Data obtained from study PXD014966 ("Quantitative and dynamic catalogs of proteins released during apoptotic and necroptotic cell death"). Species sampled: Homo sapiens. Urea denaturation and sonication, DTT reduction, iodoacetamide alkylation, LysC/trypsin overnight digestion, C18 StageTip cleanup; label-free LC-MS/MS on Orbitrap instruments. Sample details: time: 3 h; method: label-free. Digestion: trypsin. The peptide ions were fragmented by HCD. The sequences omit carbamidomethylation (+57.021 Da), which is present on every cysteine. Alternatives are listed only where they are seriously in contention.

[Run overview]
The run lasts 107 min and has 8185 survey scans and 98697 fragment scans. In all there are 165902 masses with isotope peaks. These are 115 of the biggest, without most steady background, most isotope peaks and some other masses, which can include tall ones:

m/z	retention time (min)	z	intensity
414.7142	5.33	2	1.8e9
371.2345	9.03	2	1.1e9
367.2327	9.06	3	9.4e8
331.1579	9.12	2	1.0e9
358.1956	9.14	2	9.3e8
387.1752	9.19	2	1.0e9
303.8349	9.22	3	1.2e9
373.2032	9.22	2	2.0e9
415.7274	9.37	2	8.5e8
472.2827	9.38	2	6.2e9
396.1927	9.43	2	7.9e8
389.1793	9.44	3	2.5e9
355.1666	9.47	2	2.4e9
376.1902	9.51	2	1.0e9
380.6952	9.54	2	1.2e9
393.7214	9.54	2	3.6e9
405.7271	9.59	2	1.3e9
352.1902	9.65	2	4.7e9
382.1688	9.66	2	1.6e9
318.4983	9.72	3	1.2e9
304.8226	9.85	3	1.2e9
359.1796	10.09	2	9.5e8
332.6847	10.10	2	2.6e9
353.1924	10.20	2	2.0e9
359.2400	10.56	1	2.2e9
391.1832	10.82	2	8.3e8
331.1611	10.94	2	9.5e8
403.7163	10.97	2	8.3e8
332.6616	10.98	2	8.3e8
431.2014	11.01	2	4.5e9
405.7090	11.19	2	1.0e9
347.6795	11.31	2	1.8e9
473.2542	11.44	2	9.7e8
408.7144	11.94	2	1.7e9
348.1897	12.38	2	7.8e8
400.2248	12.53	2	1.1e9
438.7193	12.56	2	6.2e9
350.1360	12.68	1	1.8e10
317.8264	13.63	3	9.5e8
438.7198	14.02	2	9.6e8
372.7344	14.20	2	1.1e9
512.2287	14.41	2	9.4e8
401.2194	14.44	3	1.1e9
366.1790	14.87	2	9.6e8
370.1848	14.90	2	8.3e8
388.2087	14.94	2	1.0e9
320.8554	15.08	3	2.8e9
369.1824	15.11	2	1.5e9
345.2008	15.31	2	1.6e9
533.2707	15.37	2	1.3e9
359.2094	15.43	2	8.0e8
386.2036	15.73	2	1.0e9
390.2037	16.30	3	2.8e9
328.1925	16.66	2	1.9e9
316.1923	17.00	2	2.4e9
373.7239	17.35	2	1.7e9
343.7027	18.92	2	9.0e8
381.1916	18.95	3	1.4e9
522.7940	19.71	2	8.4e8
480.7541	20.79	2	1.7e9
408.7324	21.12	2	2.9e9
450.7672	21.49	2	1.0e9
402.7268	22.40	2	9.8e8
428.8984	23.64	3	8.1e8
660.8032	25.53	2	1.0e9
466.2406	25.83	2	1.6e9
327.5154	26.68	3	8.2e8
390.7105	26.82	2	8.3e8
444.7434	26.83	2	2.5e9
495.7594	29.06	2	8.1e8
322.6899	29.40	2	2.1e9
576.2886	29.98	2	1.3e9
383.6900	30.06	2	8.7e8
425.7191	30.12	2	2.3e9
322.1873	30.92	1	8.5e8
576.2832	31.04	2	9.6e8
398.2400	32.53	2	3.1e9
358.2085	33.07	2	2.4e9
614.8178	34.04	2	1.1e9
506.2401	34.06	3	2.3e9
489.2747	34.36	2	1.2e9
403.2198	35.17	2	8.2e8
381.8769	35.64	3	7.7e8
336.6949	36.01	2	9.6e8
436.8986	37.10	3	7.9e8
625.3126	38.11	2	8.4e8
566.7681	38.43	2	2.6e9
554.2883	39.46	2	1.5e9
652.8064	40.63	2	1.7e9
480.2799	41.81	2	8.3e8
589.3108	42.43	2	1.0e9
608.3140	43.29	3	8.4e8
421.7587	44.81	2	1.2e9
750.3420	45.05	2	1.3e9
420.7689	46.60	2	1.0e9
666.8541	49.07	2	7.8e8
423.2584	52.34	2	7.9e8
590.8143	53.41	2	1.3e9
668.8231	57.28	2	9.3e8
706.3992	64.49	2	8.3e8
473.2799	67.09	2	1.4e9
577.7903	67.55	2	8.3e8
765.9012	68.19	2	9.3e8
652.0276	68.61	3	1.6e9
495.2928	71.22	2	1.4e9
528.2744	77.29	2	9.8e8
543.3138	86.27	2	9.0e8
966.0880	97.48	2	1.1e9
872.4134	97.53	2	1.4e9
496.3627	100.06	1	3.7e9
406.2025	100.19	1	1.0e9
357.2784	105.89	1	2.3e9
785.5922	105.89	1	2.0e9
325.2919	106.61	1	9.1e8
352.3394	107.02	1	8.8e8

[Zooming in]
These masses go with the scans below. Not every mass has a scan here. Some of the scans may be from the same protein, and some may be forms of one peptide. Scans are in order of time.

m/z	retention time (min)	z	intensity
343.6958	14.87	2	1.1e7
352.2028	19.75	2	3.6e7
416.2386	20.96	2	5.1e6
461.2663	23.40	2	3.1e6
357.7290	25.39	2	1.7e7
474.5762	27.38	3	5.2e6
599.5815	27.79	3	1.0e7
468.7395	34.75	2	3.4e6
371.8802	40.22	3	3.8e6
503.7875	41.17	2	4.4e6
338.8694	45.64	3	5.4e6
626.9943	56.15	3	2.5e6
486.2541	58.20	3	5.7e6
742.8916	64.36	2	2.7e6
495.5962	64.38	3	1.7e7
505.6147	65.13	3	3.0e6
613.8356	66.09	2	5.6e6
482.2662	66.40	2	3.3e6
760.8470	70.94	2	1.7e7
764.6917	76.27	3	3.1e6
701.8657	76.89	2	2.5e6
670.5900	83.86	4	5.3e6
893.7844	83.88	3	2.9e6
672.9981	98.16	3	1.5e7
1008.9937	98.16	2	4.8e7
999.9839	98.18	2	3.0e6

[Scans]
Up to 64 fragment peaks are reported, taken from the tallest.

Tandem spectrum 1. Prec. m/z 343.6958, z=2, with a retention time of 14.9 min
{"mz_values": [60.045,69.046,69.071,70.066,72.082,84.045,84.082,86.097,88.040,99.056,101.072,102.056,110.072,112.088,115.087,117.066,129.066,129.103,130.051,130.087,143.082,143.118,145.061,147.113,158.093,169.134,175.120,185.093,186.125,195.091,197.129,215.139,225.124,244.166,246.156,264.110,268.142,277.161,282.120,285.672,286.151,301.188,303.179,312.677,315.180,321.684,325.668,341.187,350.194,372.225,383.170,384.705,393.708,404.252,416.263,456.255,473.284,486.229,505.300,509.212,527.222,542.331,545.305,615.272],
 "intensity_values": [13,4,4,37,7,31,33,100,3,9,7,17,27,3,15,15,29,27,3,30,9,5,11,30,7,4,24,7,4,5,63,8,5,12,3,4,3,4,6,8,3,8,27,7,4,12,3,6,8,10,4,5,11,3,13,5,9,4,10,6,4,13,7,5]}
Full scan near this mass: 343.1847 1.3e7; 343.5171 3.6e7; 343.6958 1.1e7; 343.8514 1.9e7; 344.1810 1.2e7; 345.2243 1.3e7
Peak labels:
* 147.113 = y1+ +K
* 244.166 = y2+ +P
* 301.188 = y3+ +G
* 372.225 = y4+ +A
* 542.331 = y6+ +GL
* 145.061 = b2+ +GS
* 129.103 = y1-H2O+
* 130.087 = y1-NH3+
* 117.066 = a2+
* 60.045 = Imm-S
* 70.066 = Imm-P
* 84.082 = Imm-K-NH3
* 86.097 = Imm-L/I
Proposed peptides:
1. GSGLAGPK: 99%

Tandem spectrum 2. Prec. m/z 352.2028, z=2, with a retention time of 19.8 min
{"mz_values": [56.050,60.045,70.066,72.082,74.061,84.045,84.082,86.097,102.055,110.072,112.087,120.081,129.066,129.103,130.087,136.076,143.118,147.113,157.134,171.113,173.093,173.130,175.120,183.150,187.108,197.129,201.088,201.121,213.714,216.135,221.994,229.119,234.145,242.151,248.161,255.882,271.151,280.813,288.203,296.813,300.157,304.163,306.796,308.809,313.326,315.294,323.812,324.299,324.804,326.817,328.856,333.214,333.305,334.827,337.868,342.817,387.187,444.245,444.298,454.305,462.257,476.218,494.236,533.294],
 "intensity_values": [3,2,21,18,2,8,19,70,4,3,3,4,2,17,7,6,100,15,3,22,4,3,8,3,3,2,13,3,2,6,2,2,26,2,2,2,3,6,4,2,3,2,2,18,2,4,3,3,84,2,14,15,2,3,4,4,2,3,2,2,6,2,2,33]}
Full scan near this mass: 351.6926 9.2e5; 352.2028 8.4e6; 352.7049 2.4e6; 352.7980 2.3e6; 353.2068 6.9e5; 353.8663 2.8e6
Peak labels:
* 147.113 = y1+ +K
* 234.145 = y2+ +S
* 333.214 = y3+ +V
* 462.257 = y4+ +E
* 533.294 = y5+ +A
* 171.113 = b2+ +GL
* 242.151 = b3+ +A
* 129.103 = y1-H2O+
* 130.087 = y1-NH3+
* 216.135 = y2-H2O+
* 444.245 = y4-H2O+
* 143.118 = a2+
* 173.093 = int(AE-CO)
* 187.108 = int(VS)
* 201.088 = int(AE)
* 229.119 = int(EV)
* 300.157 = int(AEV)
* 387.187 = int(AEVS)
* 60.045 = Imm-S
* 72.082 = Imm-V
* 84.045 = Imm-E-H2O
* 84.082 = Imm-K-NH3
* 86.097 = Imm-L/I
* 102.055 = Imm-E
Proposed peptides:
1. GLAEVSK: 95%

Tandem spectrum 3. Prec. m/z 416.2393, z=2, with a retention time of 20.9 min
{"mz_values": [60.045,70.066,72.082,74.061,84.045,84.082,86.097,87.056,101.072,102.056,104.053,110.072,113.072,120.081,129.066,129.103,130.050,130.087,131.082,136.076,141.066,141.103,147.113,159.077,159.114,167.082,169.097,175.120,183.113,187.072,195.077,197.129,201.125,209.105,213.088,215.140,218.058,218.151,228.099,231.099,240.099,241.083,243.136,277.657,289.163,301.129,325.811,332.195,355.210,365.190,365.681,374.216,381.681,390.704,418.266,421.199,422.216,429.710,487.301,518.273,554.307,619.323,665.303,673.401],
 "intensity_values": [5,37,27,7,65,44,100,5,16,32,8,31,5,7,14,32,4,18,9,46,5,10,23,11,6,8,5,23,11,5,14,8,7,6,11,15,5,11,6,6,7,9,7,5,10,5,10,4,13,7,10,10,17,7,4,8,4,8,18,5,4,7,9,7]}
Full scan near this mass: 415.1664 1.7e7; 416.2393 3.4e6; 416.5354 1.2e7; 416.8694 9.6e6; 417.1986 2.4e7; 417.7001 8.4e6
Peak labels:
* 175.120 = y1+ +R
* 374.216 = y3+ +AQ
* 487.301 = y4+ +L
* 673.401 = y6+ +SV
* 159.077 = b2+ +AS
* 141.066 = b2-H2O+
* 228.099 = b3-H2O+
* 131.082 = a2+
* 60.045 = Imm-S
* 72.082 = Imm-V
* 84.045 = Imm-Q-NH3
* 86.097 = Imm-L/I
* 101.072 = Imm-Q
Proposed peptides:
1. ASSVLAQR: 55%
2. something unlisted: 45%

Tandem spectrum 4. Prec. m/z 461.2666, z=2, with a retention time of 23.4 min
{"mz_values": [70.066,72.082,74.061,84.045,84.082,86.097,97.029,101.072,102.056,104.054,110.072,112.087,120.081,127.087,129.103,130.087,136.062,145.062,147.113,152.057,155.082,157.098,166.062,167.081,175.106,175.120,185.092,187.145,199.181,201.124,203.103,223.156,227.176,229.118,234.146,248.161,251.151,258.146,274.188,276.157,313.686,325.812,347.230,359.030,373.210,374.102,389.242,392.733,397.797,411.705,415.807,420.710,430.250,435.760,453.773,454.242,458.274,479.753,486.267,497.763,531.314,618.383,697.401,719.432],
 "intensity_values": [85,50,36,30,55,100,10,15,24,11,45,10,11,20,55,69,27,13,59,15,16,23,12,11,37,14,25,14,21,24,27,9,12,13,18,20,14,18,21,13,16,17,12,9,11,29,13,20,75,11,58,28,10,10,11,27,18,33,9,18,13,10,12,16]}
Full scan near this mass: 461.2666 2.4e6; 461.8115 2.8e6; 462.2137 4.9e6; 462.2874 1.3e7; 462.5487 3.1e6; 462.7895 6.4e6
Peak labels:
* 147.113 = y1+ +K
* 234.146 = y2+ +S
* 347.230 = y3+ +I
* 618.383 = y6+ +TAV
* 719.432 = y7+ +T
* 203.103 = b2+ +TT
* 129.103 = y1-H2O+
* 130.087 = y1-NH3+
* 185.092 = b2-H2O+
* 74.061 = a1+
* 175.106 = a2+
* 276.157 = a3+
* 373.210 = int(TTAV)
* 72.082 = Imm-V
* 84.082 = Imm-K-NH3
* 86.097 = Imm-L/I
Proposed peptides:
1. TTTTAVISK: 99%

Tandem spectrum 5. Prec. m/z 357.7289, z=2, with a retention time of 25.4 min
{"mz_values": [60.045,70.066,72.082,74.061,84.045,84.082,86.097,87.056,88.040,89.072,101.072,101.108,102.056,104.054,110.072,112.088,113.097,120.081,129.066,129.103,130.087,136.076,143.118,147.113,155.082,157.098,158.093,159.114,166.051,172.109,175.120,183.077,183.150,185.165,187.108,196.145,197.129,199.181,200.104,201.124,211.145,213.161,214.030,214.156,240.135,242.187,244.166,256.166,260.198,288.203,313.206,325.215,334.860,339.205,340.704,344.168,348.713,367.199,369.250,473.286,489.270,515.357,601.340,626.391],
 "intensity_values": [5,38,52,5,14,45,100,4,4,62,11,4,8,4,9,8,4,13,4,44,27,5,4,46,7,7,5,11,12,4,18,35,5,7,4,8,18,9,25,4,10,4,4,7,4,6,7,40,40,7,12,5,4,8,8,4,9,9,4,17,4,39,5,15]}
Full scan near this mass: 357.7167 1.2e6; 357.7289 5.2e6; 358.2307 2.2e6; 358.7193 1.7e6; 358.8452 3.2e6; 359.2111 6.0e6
Peak labels: no ion series assigned
Proposed peptides: not identified

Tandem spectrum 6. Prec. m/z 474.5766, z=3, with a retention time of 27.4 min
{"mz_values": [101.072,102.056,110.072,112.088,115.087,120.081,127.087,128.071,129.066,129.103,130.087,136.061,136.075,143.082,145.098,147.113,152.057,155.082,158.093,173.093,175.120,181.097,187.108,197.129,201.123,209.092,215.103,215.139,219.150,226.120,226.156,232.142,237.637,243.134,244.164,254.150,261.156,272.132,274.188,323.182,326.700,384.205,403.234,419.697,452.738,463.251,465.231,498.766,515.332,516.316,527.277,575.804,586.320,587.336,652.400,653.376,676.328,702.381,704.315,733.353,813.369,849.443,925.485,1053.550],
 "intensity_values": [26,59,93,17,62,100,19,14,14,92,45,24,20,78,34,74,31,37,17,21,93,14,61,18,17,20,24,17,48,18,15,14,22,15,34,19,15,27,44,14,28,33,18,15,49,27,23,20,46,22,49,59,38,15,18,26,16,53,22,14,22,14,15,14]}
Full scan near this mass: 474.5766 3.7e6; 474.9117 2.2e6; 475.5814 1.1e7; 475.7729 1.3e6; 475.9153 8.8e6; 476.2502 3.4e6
Peak labels:
* 175.120 = y1+ +R
* 274.188 = y2+ +V
* 403.234 = y3+ +E
* 516.316 = y4+ +L
* 653.376 = y5+ +H
* 925.485 = y8+ +GSQ
* 463.251 = y8++
* 498.766 = y9++ +A
* 1053.550 = y10+ +G
* 527.277 = y10++
* 575.804 = y11++ +P
* 384.205 = y11+++
* 143.082 = b2+ +AA
* 158.093 = y1-NH3+
* 115.087 = a2+
* 226.120 = int(PGA)
* 101.072 = Imm-Q
* 102.056 = Imm-E
* 110.072 = Imm-H
* 112.088 = Imm-R-NH3
Proposed peptides:
1. AAEPGAGSQHLEVR: 99%

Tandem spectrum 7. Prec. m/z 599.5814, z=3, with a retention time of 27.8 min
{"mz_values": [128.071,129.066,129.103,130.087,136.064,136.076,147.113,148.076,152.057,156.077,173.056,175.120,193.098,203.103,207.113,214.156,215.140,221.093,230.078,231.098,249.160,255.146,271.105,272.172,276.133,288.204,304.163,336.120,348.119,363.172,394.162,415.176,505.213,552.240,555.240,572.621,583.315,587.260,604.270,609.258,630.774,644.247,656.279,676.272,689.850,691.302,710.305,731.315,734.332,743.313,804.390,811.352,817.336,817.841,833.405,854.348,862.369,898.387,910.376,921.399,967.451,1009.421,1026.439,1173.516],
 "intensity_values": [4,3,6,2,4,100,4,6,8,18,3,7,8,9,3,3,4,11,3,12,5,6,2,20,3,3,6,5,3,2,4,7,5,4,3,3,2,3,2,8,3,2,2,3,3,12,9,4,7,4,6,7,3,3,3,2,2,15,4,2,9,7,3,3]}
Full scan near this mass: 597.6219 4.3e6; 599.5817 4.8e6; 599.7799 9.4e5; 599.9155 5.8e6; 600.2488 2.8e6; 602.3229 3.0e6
Peak labels:
* 156.077 = y1+ +H
* 255.146 = y2+ +V
* 415.176 = y3+ +C
* 552.240 = y4+ +H
* 609.258 = y5+ +G
* 710.305 = y6+ +T
* 811.352 = y7+ +T
* 898.387 = y8+ +S
* 1026.439 = y9+ +Q
* 1173.516 = y10+ +F
* 587.260 = y10++
* 630.774 = y11++ +S
* 731.315 = y14++ +GGS
* 817.336 = y16++ +GD
* 221.093 = b2+ +YG
* 336.120 = b3+ +D
* 1009.421 = y9-NH3+
* 505.213 = y9-NH3++
* 193.098 = a2+
* 173.056 = int(GD)
* 203.103 = int(TT)
* 230.078 = int(GDG)
* 276.133 = int(FQ)
* 136.076 = Imm-Y
* 817.841 = y16++ isotope
Proposed peptides:
1. YGDGGSSFQSTTGHCVH: 99%

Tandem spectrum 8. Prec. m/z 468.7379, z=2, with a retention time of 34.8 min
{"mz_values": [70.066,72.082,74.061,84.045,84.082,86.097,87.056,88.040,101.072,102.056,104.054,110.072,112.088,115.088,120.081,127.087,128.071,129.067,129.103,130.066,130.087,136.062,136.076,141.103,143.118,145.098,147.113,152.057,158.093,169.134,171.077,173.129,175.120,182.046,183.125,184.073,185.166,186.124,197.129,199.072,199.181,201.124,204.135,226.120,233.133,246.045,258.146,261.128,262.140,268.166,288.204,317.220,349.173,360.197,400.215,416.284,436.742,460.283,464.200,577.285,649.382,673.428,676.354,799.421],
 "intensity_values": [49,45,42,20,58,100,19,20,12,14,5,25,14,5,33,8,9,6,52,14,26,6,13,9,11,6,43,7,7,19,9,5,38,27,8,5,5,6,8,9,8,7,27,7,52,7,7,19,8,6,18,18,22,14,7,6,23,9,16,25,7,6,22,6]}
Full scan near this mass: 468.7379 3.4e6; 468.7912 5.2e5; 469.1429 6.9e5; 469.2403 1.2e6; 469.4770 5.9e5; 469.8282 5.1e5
Peak labels:
* 147.113 = y1+ +K
* 262.140 = y2+ +D
* 349.173 = y3+ +S
* 464.200 = y4+ +D
* 577.285 = y5+ +L
* 676.354 = y6+ +V
* 261.128 = b2+ +M(+15.99)L
* 360.197 = b3+ +V
* 129.103 = y1-H2O+
* 130.087 = y1-NH3+
* 197.129 = b2-CH4SO+
* 233.133 = a2+
* 436.742 = prec-CH4SO++
* 72.082 = Imm-V
* 84.082 = Imm-K-NH3
* 86.097 = Imm-L/I
* 88.040 = Imm-D
* 104.054 = Imm-M
Proposed peptides:
1. M(+15.99)LVLDSDK: 99%

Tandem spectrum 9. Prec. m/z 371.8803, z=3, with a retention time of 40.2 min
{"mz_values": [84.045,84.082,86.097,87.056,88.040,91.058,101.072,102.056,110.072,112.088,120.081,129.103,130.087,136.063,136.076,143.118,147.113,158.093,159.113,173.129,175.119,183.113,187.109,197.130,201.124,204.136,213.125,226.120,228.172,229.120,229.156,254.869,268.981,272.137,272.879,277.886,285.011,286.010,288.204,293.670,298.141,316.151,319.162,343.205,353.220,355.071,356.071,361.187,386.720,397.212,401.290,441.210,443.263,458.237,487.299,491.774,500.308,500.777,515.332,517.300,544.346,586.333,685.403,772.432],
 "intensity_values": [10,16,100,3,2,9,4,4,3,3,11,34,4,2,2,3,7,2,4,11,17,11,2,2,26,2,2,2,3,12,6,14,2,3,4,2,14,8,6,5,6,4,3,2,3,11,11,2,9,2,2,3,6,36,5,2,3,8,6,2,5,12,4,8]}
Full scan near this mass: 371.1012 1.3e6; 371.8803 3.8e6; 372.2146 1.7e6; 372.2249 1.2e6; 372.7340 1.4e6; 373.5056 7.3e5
Peak labels:
* 175.119 = y1+ +R
* 361.187 = y3+ +GE
* 458.237 = y4+ +P
* 586.333 = y5+ +K
* 293.670 = y5++
* 685.403 = y6+ +V
* 343.205 = y6++
* 772.432 = y7+ +S
* 386.720 = y7++
* 443.263 = y8++ +L
* 500.777 = y9++ +D
* 229.120 = b2+ +ID
* 158.093 = y1-NH3+
* 441.210 = y4-NH3+
* 491.774 = y9-H2O++
* 201.124 = a2+
* 159.113 = int(SV-CO)
* 187.109 = int(SV)
* 228.172 = int(VK)
* 298.141 = int(DLS-H2O)
* 316.151 = int(DLS)
* 84.045 = Imm-E-H2O
* 84.082 = Imm-K-NH3
* 86.097 = Imm-L/I
* 88.040 = Imm-D
* 102.056 = Imm-E
* 112.088 = Imm-R-NH3
Proposed peptides:
1. IDLSVKPGER: 99%

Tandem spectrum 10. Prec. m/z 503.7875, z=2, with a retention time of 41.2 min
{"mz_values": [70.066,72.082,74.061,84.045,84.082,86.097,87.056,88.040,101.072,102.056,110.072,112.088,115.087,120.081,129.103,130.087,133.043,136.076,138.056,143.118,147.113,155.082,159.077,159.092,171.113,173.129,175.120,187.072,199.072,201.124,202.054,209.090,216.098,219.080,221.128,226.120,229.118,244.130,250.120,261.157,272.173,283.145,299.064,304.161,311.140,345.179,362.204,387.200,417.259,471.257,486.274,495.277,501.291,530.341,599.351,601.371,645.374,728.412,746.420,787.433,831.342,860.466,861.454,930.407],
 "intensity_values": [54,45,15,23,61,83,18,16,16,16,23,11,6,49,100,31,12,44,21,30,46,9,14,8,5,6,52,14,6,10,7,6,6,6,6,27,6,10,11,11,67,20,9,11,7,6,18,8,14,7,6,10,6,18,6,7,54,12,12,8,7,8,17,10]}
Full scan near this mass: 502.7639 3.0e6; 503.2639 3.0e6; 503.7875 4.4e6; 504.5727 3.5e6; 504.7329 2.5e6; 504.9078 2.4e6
Peak labels:
* 147.113 = y1+ +K
* 261.157 = y2+ +N
* 362.204 = y3+ +T
* 417.259 = b3+ +RFL
* 530.341 = b4+ +L
* 645.374 = b5+ +D
* 746.420 = b6+ +T
* 860.466 = b7+ +N
* 129.103 = y1-H2O+
* 130.087 = y1-NH3+
* 244.130 = y2-NH3+
* 345.179 = y3-NH3+
* 728.412 = b6-H2O+
* 495.277 = prec-NH3++
* 74.061 = Imm-T
* 84.082 = Imm-K-NH3
* 86.097 = Imm-L/I
* 87.056 = Imm-N
* 88.040 = Imm-D
* 112.088 = Imm-R-NH3
* 120.081 = Imm-F
Proposed peptides:
1. RFLLDTNK: 99%

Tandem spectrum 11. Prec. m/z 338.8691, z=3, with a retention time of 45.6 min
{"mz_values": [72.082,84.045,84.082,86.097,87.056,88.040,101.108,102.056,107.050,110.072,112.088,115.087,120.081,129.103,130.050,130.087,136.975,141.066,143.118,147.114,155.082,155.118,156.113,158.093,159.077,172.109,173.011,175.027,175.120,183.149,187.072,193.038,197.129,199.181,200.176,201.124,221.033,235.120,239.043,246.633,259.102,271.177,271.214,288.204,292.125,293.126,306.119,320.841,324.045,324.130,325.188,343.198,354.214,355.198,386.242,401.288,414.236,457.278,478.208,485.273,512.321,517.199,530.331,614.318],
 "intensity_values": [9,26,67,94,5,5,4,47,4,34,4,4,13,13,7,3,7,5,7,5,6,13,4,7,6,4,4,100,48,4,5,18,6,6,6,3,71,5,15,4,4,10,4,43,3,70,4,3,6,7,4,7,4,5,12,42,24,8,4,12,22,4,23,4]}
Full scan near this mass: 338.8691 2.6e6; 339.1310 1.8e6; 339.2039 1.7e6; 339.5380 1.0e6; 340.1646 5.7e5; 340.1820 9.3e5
Peak labels:
* 175.120 = y1+ +R
* 288.204 = y2+ +L
* 401.288 = y3+ +L
* 530.331 = y4+ +E
* 343.198 = b3+ +KVD
* 414.236 = b4+ +A
* 485.273 = b5+ +A
* 614.318 = b6+ +E
* 158.093 = y1-NH3+
* 271.177 = y2-NH3+
* 512.321 = y4-H2O+
* 325.188 = b3-H2O+
* 355.198 = b7-H2O++
* 101.108 = a1+
* 200.176 = a2+
* 386.242 = a4+
* 457.278 = a5+
* 72.082 = Imm-V
* 84.045 = Imm-E-H2O
* 84.082 = Imm-K-NH3
* 86.097 = Imm-L/I
* 88.040 = Imm-D
* 102.056 = Imm-E
* 112.088 = Imm-R-NH3
Proposed peptides:
1. KVDAAELLR: 99%

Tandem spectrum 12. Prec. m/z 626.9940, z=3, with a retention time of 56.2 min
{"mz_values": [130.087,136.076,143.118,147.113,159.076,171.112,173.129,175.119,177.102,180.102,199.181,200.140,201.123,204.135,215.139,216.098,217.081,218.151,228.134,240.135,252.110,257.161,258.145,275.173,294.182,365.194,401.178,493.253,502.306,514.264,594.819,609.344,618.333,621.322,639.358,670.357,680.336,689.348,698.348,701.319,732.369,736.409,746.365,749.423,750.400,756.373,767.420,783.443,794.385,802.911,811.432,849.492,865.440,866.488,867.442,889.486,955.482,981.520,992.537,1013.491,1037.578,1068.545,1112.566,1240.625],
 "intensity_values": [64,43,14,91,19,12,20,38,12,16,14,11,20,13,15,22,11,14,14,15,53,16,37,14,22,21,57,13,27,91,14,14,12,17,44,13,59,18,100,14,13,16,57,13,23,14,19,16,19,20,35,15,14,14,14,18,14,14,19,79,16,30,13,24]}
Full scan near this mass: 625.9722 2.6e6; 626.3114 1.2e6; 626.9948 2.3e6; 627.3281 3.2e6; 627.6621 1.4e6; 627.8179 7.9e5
Peak labels:
* 147.113 = y1+ +K
* 275.173 = y2+ +Q
* 502.306 = y4+ +NI
* 639.358 = y5+ +H
* 767.420 = y6+ +Q
* 866.488 = y7+ +V
* 981.520 = y8+ +D
* 1068.545 = y9+ +S
* 401.178 = b3+ +RED
* 514.264 = b4+ +L
* 698.348 = b6+ +PS
* 811.432 = b7+ +L
* 1013.491 = b9+ +SD
* 1112.566 = b10+ +V
* 1240.625 = b11+ +Q
* 689.348 = b12++ +H
* 746.365 = b13++ +N
* 802.911 = b14++ +I
* 130.087 = y1-NH3+
* 257.161 = y2-H2O+
* 258.145 = y2-NH3+
* 750.400 = y6-NH3+
* 680.336 = b6-H2O+
* 794.385 = b14-NH3++
* 670.357 = a6+
* 783.443 = a7+
* 621.322 = prec-NH3+++
* 173.129 = int(SL-CO)
* 200.140 = int(VQ-CO)
* 201.123 = int(SL)
* 228.134 = int(VQ)
* 252.110 = int(HN)
* 365.194 = int(VQH)
* 493.253 = int(QHNI)
Proposed peptides:
1. REDLPSLSDVQHNIQK: 99%

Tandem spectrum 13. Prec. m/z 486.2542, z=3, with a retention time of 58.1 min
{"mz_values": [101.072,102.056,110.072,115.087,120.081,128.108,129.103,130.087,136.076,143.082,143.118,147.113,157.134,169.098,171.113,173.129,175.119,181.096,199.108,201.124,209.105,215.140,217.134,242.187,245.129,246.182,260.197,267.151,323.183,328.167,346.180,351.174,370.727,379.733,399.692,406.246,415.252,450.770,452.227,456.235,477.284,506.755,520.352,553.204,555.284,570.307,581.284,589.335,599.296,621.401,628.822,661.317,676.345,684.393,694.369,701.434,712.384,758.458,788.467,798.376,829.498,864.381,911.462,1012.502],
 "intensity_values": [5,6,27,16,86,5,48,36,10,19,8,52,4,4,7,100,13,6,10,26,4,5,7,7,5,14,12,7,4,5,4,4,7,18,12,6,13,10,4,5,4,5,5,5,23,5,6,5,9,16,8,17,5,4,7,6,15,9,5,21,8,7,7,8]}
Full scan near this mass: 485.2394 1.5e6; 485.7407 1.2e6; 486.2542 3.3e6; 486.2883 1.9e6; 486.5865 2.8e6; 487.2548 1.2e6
Peak labels:
* 147.113 = y1+ +K
* 246.182 = y2+ +V
* 661.317 = y6+
* 798.376 = y7+ +H
* 399.692 = y7++
* 911.462 = y8+ +I
* 456.235 = y8++
* 1012.502 = y9+ +T
* 506.755 = y9++
* 555.284 = y10++ +P
* 628.822 = y11++ +F
* 201.124 = b2+ +SL
* 129.103 = y1-H2O+
* 130.087 = y1-NH3+
* 173.129 = a2+
* 171.113 = int(PT-CO)
* 181.096 = int(PT-H2O)
* 199.108 = int(PT)
* 215.140 = int(TI)
* 217.134 = int(FP-CO)
* 245.129 = int(FP)
* 328.167 = int(FPT-H2O)
* 346.180 = int(FPT)
* 102.056 = Imm-E
* 110.072 = Imm-H
* 120.081 = Imm-F
Proposed peptides:
1. SLFPTIHGNDEVK: 99%

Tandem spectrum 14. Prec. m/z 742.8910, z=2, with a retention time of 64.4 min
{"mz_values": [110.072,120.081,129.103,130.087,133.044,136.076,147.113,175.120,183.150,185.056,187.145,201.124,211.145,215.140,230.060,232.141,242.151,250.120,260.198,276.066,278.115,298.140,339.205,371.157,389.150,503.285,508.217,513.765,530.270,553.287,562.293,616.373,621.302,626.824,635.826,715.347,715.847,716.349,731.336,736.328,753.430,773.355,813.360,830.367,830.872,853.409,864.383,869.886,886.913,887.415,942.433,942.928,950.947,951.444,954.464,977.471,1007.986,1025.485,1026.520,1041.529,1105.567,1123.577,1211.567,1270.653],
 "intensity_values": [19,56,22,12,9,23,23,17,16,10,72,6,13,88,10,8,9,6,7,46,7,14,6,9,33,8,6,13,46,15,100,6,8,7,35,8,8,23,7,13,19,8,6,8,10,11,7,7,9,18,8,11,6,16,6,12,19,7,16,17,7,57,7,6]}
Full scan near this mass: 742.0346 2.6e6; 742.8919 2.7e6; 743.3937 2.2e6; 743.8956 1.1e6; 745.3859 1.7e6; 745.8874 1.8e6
Peak labels:
* 147.113 = y1+ +K
* 260.198 = y2+ +L
* 503.285 = y4+ +DQ
* 616.373 = y5+ +I
* 753.430 = y6+ +H
* 1026.520 = y9+ +GTD
* 513.765 = y9++
* 1123.577 = y10+ +P
* 562.293 = y10++
* 1270.653 = y11+ +F
* 635.826 = y11++
* 215.140 = b2+ +TL
* 129.103 = y1-H2O+
* 130.087 = y1-NH3+
* 1105.567 = y10-H2O+
* 553.287 = y10-H2O++
* 626.824 = y11-H2O++
* 187.145 = a2+
* 242.151 = int(QL)
* 371.157 = int(PGTD)
* 508.217 = int(PGTDH)
* 621.302 = int(PGTDHI)
* 110.072 = Imm-H
* 120.081 = Imm-F
Proposed peptides:
1. TLFPGTDHIDQLK: 99%

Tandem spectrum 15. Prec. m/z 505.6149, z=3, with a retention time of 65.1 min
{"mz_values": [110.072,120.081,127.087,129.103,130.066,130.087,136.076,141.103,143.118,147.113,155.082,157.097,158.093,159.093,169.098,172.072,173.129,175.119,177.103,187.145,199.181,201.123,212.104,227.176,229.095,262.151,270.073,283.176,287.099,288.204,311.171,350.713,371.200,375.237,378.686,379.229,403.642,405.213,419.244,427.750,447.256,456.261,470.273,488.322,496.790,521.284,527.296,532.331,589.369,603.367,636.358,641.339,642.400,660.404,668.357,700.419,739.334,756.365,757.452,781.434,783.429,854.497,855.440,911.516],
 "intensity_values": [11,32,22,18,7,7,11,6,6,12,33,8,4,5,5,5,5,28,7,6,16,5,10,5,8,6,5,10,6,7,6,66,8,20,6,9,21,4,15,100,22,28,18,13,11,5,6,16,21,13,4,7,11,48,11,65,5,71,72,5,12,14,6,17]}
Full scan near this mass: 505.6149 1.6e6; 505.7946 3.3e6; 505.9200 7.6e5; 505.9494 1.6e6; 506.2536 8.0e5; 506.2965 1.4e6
Peak labels:
* 175.119 = y1+ +R
* 262.151 = y2+ +S
* 375.237 = y3+ +L
* 488.322 = y4+ +I
* 589.369 = y5+ +T
* 660.404 = y6+ +A
* 371.200 = b3+ +RDV
* 470.273 = b4+ +V
* 527.296 = b5+ +G
* 641.339 = b6+ +N
* 756.365 = b7+ +D
* 378.686 = b7++
* 855.440 = b8+ +V
* 158.093 = y1-NH3+
* 642.400 = y6-H2O+
* 177.103 = b3-H2O++
* 739.334 = b7-NH3+
* 287.099 = int(GND)
Proposed peptides:
1. RDVVGNDVATILSR: 99%

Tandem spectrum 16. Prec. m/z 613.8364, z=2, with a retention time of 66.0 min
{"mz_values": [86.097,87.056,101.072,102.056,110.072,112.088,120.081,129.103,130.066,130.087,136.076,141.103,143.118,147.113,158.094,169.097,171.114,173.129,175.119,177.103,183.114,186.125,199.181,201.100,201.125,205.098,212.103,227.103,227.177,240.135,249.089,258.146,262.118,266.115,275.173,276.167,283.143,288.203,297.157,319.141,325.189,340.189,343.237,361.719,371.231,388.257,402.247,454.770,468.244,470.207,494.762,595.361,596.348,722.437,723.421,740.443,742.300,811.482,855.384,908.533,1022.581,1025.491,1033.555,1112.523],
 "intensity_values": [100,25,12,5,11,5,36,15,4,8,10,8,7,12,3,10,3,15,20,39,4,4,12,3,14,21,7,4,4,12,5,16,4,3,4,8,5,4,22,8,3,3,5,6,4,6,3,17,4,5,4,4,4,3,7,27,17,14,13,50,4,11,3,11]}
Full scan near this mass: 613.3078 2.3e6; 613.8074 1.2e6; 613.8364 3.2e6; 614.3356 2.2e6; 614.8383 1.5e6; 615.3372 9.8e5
Peak labels:
* 175.119 = y1+ +R
* 288.203 = y2+ +I
* 402.247 = y3+ +N
* 740.443 = y6+ +QPL
* 811.482 = y7+ +A
* 908.533 = y8+ +P
* 454.770 = y8++
* 1022.581 = y9+ +N
* 205.098 = b2+ +GF
* 319.141 = b3+ +N
* 158.094 = y1-NH3+
* 595.361 = y5-NH3+
* 723.421 = y6-NH3+
* 470.207 = b5-NH3+
* 177.103 = a2+
* 141.103 = int(PA-CO)
* 169.097 = int(PA)
* 212.103 = int(NP)
* 262.118 = int(FN)
* 283.143 = int(NPA)
* 297.157 = int(PAQ)
* 325.189 = int(PLN)
* 86.097 = Imm-L/I
* 87.056 = Imm-N
* 101.072 = Imm-Q
* 112.088 = Imm-R-NH3
* 120.081 = Imm-F
Proposed peptides:
1. GFNPAQPLNIR: 99%

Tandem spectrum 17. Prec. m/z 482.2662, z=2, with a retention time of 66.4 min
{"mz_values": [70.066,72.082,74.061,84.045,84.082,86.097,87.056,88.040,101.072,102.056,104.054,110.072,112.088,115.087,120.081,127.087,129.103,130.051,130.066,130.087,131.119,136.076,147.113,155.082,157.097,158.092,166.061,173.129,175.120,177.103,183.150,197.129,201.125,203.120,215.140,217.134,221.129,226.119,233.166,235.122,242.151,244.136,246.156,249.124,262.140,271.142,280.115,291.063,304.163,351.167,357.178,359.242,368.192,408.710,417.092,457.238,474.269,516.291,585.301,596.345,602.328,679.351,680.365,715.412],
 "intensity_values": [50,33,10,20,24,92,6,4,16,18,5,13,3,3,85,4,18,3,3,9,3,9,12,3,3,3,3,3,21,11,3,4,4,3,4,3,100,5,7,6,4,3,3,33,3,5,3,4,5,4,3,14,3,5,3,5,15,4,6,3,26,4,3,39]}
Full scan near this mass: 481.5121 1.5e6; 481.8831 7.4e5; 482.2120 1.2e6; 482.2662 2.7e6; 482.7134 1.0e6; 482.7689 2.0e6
Peak labels:
* 175.120 = y1+ +R
* 246.156 = y2+ +A
* 359.242 = y3+ +L
* 474.269 = y4+ +D
* 602.328 = y5+ +Q
* 715.412 = y6+ +L
* 249.124 = b2+ +TF
* 158.092 = y1-NH3+
* 457.238 = y4-NH3+
* 585.301 = y5-NH3+
* 74.061 = a1+
* 221.129 = a2+
* 242.151 = int(LQ)
* 357.178 = int(LQD)
* 84.045 = Imm-Q-NH3
* 86.097 = Imm-L/I
* 88.040 = Imm-D
* 101.072 = Imm-Q
* 112.088 = Imm-R-NH3
* 120.081 = Imm-F
Proposed peptides:
1. TFLQDLAR: 99%

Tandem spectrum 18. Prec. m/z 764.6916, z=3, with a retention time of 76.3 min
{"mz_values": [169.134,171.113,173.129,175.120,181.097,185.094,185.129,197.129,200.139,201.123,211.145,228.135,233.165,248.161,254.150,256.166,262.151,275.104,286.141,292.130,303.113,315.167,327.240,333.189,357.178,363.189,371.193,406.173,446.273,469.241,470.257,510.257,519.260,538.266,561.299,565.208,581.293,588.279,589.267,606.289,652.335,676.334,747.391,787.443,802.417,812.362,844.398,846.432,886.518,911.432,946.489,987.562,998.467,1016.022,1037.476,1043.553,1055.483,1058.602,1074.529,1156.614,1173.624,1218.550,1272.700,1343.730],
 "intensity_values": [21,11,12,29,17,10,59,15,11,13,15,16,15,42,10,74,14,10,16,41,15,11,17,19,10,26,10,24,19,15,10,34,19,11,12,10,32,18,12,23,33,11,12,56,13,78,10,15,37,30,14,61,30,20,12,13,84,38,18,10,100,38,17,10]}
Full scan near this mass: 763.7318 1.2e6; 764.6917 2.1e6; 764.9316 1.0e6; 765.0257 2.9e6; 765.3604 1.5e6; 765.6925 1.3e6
Peak labels:
* 248.161 = y2+ +TK
* 363.189 = y3+ +D
* 510.257 = y4+ +F
* 581.293 = y5+ +A
* 652.335 = y6+ +A
* 812.362 = y7+ +C
* 911.432 = y8+ +V
* 998.467 = y9+ +S
* 1055.483 = y10+ +G
* 1218.550 = y11+ +Y
* 292.130 = b2+ +YQ
* 406.173 = b3+ +N
* 519.260 = b4+ +L
* 606.289 = b5+ +S
* 802.417 = b7+ +PV
* 1074.529 = b11+
* 1037.476 = y10-H2O+
* 275.104 = b2-NH3+
* 588.279 = b5-H2O+
* 589.267 = b5-NH3+
* 254.150 = int(PVG)
* 303.113 = int(CAA)
* 315.167 = int(NLS)
* 469.241 = int(PVGSGA)
Proposed peptides:
1. YQNLSPVGSGAYGSVCAAFDTK: 99%
Looks chimeric with: LAAVDATVNQVLASR/2 at m/z 764.43, with y1+ 175.120, b2+ 185.129, b3+ 256.166, y2+ 262.151, y3+ 333.189, y4+ 446.273, y7+ 787.443, y8+ 886.518, y9+ 987.562, y10+ 1058.602, y11+ 1173.624, y12+ 1272.700, y13+ 1343.730

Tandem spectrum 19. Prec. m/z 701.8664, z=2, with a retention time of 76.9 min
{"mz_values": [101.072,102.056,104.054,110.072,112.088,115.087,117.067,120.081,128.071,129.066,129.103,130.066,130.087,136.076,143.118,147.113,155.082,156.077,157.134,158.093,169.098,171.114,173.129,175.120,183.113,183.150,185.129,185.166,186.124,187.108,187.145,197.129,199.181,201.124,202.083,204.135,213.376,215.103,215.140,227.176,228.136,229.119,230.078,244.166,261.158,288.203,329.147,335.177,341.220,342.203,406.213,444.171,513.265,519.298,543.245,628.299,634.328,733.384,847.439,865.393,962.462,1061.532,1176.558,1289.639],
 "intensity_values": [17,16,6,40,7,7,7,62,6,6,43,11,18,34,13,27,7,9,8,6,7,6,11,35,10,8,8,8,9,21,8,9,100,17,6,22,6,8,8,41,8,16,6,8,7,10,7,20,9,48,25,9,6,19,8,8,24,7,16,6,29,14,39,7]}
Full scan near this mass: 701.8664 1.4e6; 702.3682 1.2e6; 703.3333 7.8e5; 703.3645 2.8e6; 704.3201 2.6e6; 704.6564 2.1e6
Peak labels:
* 147.113 = y1+ +K
* 204.135 = y2+ +G
* 406.213 = y4+ +MA
* 519.298 = y5+ +I
* 962.462 = y9+
* 1061.532 = y10+ +V
* 1176.558 = y11+ +D
* 1289.639 = y12+ +L
* 227.176 = b2+ +LL
* 342.203 = b3+ +D
* 129.103 = y1-H2O+
* 130.087 = y1-NH3+
* 186.124 = y2-H2O+
* 187.108 = y2-NH3+
* 199.181 = a2+
* 444.171 = int(QDAE)
* 101.072 = Imm-Q
* 102.056 = Imm-E
* 104.054 = Imm-M
Proposed peptides:
1. LLDVQDAEIMAGK: 95%

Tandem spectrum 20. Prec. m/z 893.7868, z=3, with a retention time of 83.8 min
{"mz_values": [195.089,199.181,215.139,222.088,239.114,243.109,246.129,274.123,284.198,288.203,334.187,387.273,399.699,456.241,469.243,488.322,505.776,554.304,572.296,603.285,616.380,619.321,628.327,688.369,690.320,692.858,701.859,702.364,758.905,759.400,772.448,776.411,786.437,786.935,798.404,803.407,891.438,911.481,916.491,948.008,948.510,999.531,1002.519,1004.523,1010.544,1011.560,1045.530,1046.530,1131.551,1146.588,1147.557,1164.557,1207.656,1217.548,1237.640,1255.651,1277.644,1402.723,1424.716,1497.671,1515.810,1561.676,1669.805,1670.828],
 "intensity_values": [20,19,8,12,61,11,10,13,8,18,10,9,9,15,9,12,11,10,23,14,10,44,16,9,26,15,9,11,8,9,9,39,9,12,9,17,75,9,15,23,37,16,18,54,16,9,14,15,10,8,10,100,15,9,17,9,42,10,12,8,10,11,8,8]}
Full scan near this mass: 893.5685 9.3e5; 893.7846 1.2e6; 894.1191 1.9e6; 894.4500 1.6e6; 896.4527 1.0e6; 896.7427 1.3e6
Peak labels:
* 288.203 = y2+ +IR
* 387.273 = y3+ +V
* 488.322 = y4+ +T
* 616.380 = y5+ +Q
* 776.411 = y6+ +C
* 891.438 = y7+ +D
* 1004.523 = y8+ +L
* 1164.557 = y9+ +C
* 1277.644 = y10+ +L
* 1424.716 = y11+ +F
* 1669.805 = y14+ +SGT
* 239.114 = b2+ +TH
* 572.296 = b5+ +PVH
* 399.699 = b7++ +PE
* 911.481 = b8+ +L
* 456.241 = b8++
* 1010.544 = b9+ +V
* 505.776 = b9++
* 1255.651 = b12+ +SGT
* 628.327 = b12++
* 1402.723 = b13+ +F
* 701.859 = b13++
* 1515.810 = b14+ +L
* 1045.530 = y18-H2O++
* 1237.640 = b12-H2O+
* 619.321 = b12-H2O++
* 692.858 = b13-H2O++
* 246.129 = int(LC-CO)
* 274.123 = int(LC)
* 334.187 = int(HPV)
* 702.364 = b13++ isotope
Proposed peptides:
1. THPVHPELVSGTFLCLDCQTVIR: 99%

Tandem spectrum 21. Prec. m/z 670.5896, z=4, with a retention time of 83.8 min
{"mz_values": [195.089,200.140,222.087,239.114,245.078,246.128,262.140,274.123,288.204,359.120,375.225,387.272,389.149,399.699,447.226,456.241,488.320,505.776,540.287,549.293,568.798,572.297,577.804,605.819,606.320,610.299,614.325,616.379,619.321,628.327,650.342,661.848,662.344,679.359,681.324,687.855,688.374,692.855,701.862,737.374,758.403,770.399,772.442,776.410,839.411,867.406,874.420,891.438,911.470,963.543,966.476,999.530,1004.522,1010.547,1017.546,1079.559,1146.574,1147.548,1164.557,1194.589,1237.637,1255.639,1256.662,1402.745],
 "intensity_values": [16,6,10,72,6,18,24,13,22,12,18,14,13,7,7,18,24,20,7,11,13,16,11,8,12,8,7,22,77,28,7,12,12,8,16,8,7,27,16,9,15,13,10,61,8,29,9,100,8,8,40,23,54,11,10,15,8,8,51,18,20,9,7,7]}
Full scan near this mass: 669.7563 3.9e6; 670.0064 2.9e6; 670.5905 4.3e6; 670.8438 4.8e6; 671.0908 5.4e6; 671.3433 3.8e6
The same neutral mass as scan 20, in a different charge state and at about the same time. The peaks in common include scan 20's y2+, y3+, y4+, y5+, y6+, y7+, y8+ and y9+.
Peak labels:
* 288.204 = y2+ +IR
* 387.272 = y3+ +V
* 488.320 = y4+ +T
* 616.379 = y5+ +Q
* 776.410 = y6+ +C
* 891.438 = y7+ +D
* 1004.522 = y8+ +L
* 1164.557 = y9+ +C
* 239.114 = b2+ +TH
* 572.297 = b5+ +PVH
* 399.699 = b7++ +PE
* 911.470 = b8+ +L
* 456.241 = b8++
* 1010.547 = b9+ +V
* 505.776 = b9++
* 549.293 = b10++ +S
* 577.804 = b11++ +G
* 1255.639 = b12+ +T
* 628.327 = b12++
* 701.862 = b13++ +F
* 758.403 = b14++ +L
* 1079.559 = b10-H2O+
* 540.287 = b10-H2O++
* 568.798 = b11-H2O++
* 1237.637 = b12-H2O+
* 619.321 = b12-H2O++
* 692.855 = b13-H2O++
* 246.128 = int(LC-CO)
* 274.123 = int(LC)
* 389.149 = int(CLD)
Proposed peptides:
1. THPVHPELVSGTFLCLDCQTVIR: 99%

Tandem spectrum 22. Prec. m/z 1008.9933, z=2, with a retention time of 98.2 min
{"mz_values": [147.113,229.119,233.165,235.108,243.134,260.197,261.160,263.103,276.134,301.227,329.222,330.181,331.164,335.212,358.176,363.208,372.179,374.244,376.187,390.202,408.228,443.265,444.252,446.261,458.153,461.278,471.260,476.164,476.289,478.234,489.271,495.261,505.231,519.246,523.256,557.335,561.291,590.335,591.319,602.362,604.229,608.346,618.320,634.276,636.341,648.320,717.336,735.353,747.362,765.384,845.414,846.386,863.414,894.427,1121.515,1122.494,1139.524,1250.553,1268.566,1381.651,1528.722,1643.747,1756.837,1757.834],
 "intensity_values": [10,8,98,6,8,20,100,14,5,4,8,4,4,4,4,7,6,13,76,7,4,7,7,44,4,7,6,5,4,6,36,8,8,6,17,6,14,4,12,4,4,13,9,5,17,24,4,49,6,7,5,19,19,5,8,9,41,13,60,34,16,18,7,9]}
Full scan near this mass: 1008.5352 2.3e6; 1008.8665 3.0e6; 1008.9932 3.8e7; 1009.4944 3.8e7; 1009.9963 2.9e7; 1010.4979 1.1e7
Peak labels:
* 147.113 = y1+ +K
* 260.197 = y2+ +I
* 446.261 = y4+ +GE
* 561.291 = y5+ +D
* 648.320 = y6+ +S
* 735.353 = y7+ +S
* 863.414 = y8+ +Q
* 1139.524 = y10+ +EF
* 1268.566 = y11+ +E
* 1381.651 = y12+ +L
* 1528.722 = y13+ +F
* 1643.747 = y14+ +D
* 1756.837 = y15+ +L
* 261.160 = b2+ +LF
* 374.244 = b3+ +L
* 489.271 = b4+ +D
* 636.341 = b5+ +F
* 717.336 = y7-H2O+
* 846.386 = y8-NH3+
* 1121.515 = y10-H2O+
* 1122.494 = y10-NH3+
* 1250.553 = y11-H2O+
* 471.260 = b4-H2O+
* 233.165 = a2+
* 461.278 = a4+
* 608.346 = a5+
* 229.119 = int(LD)
* 235.108 = int(DF-CO)
* 243.134 = int(LE)
* 263.103 = int(DF)
* 276.134 = int(FQ)
* 372.179 = int(LEE)
* 376.187 = int(FLD)
* 390.202 = int(FLE)
* 505.231 = int(DFLE)
* 519.246 = int(FLEE)
* 523.256 = int(FLDF)
* 1757.834 = y15+ isotope
Proposed peptides:
1. LFLDFLEEFQSSDGEIK: 99%

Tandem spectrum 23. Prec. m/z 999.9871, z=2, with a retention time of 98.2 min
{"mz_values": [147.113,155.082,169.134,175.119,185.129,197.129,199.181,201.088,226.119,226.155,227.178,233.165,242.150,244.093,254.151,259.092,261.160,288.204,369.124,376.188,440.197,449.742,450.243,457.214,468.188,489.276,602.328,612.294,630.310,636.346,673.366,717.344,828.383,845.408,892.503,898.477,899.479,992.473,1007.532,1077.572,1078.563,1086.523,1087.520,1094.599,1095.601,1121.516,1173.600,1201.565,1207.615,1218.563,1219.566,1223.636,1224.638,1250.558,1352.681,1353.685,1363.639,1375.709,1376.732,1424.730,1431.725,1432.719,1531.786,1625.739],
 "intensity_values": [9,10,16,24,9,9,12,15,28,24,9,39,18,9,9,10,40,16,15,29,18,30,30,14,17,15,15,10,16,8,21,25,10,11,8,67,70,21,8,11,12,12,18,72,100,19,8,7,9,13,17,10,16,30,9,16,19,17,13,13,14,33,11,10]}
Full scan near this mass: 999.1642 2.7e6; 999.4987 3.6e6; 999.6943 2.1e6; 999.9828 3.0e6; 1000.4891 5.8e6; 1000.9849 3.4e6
Against scan 22, this peptide measures about 18.01 Da lighter. The peaks in common include scan 22's b2+, b4+, b5+ and y1+. Moved by the same mass: scan 22's y6+ to 630.310, y7+ to 717.344, y8+ to 845.408, y10+ to 1121.516, y11+ to 1250.558.
Peak labels:
* 147.113 = y1+ +K
* 630.310 = y6+
* 717.344 = y7+ +S
* 845.408 = y8+ +Q
* 992.473 = y9+ +F
* 1121.516 = y10+ +E
* 1250.558 = y11+ +E
* 1363.639 = y12+ +L
* 1625.739 = y14+ +DF
* 261.160 = b2+ +LF
* 489.276 = b4+ +LD
* 636.346 = b5+ +F
* 828.383 = y8-NH3+
* 233.165 = a2+
* 376.188 = int(FLD)
Proposed peptides:
1. LFLDFLEEFQSSD(-18.01)GEIK: 60%
2. LFLDFLEEFQSSDGE(-18.01)IK: 15%
3. LFLDFLEEFQSS(-18.01)DGEIK: 10%
4. something unlisted: 15%

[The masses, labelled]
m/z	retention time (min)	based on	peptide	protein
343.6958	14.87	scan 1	GSGLAGPK	WASF2
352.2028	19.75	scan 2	GLAEVSK	SCPEP1
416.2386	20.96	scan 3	ASSVLAQR (uncertain)	EI24, if the peptide is right
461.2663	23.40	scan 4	TTTTAVISK	MVD
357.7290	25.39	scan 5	unlabelled	-
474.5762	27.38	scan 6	AAEPGAGSQHLEVR	MCM6
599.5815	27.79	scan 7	YGDGGSSFQSTTGHCVH	HNRNPH2
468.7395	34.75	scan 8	M(+15.99)LVLDSDK	MAPK14
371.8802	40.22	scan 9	IDLSVKPGER	WDFY4
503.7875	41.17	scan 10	RFLLDTNK	MCM6
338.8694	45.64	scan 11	KVDAAELLR	NUP160
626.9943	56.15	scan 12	REDLPSLSDVQHNIQK	WDFY4
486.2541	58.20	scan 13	SLFPTIHGNDEVK	MCM6
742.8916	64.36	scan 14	TLFPGTDHIDQLK	MAPK14
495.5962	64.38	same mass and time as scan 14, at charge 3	TLFPGTDHIDQLK	MAPK14
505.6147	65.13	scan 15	RDVVGNDVATILSR	WASF2
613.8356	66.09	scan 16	GFNPAQPLNIR	NUP160
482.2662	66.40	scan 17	TFLQDLAR	EI24
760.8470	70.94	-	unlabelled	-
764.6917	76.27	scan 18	YQNLSPVGSGAYGSVCAAFDTK	MAPK14
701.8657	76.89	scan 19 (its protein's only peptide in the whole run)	LLDVQDAEIMAGK	ADGRV1 (rests on one peptide)
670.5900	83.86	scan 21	THPVHPELVSGTFLCLDCQTVIR	MCM6
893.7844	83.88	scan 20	THPVHPELVSGTFLCLDCQTVIR	MCM6
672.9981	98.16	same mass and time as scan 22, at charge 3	LFLDFLEEFQSSDGEIK	MCM6
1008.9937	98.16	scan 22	LFLDFLEEFQSSDGEIK	MCM6
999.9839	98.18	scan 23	LFLDFLEEFQSSD(-18.01)GEIK (site uncertain)	MCM6

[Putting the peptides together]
- Scans 1 and 15: 2 peptides of Actin-binding protein WASF2 (WASF2, Q9Y6W5). These scans cover residues 283-290 and 462-475 of its 498 residues.
- Scans 6, 10, 13, 20, 21, 22 and 23: 5 peptides of DNA replication licensing factor MCM6 (MCM6, Q14566). These scans cover residues 6-19, 29-45, 144-166, 190-197 and 353-365 of its 821 residues.
- Scans 8, 14 and 18: 3 peptides of Mitogen-activated protein kinase 14 (MAPK14, Q16539). These scans cover residues 24-45, 221-233 and 288-295 of its 360 residues.
- Scans 9 and 12: 2 peptides of WD repeat- and FYVE domain-containing protein 4 (WDFY4, Q6ZS81). These scans cover residues 2105-2120 and 2143-2152 of its 3184 residues.
- Scans 11 and 16: 2 peptides of Nuclear pore complex protein Nup160 (NUP160, Q12769). These scans cover residues 690-700 and 1331-1339 of its 1436 residues.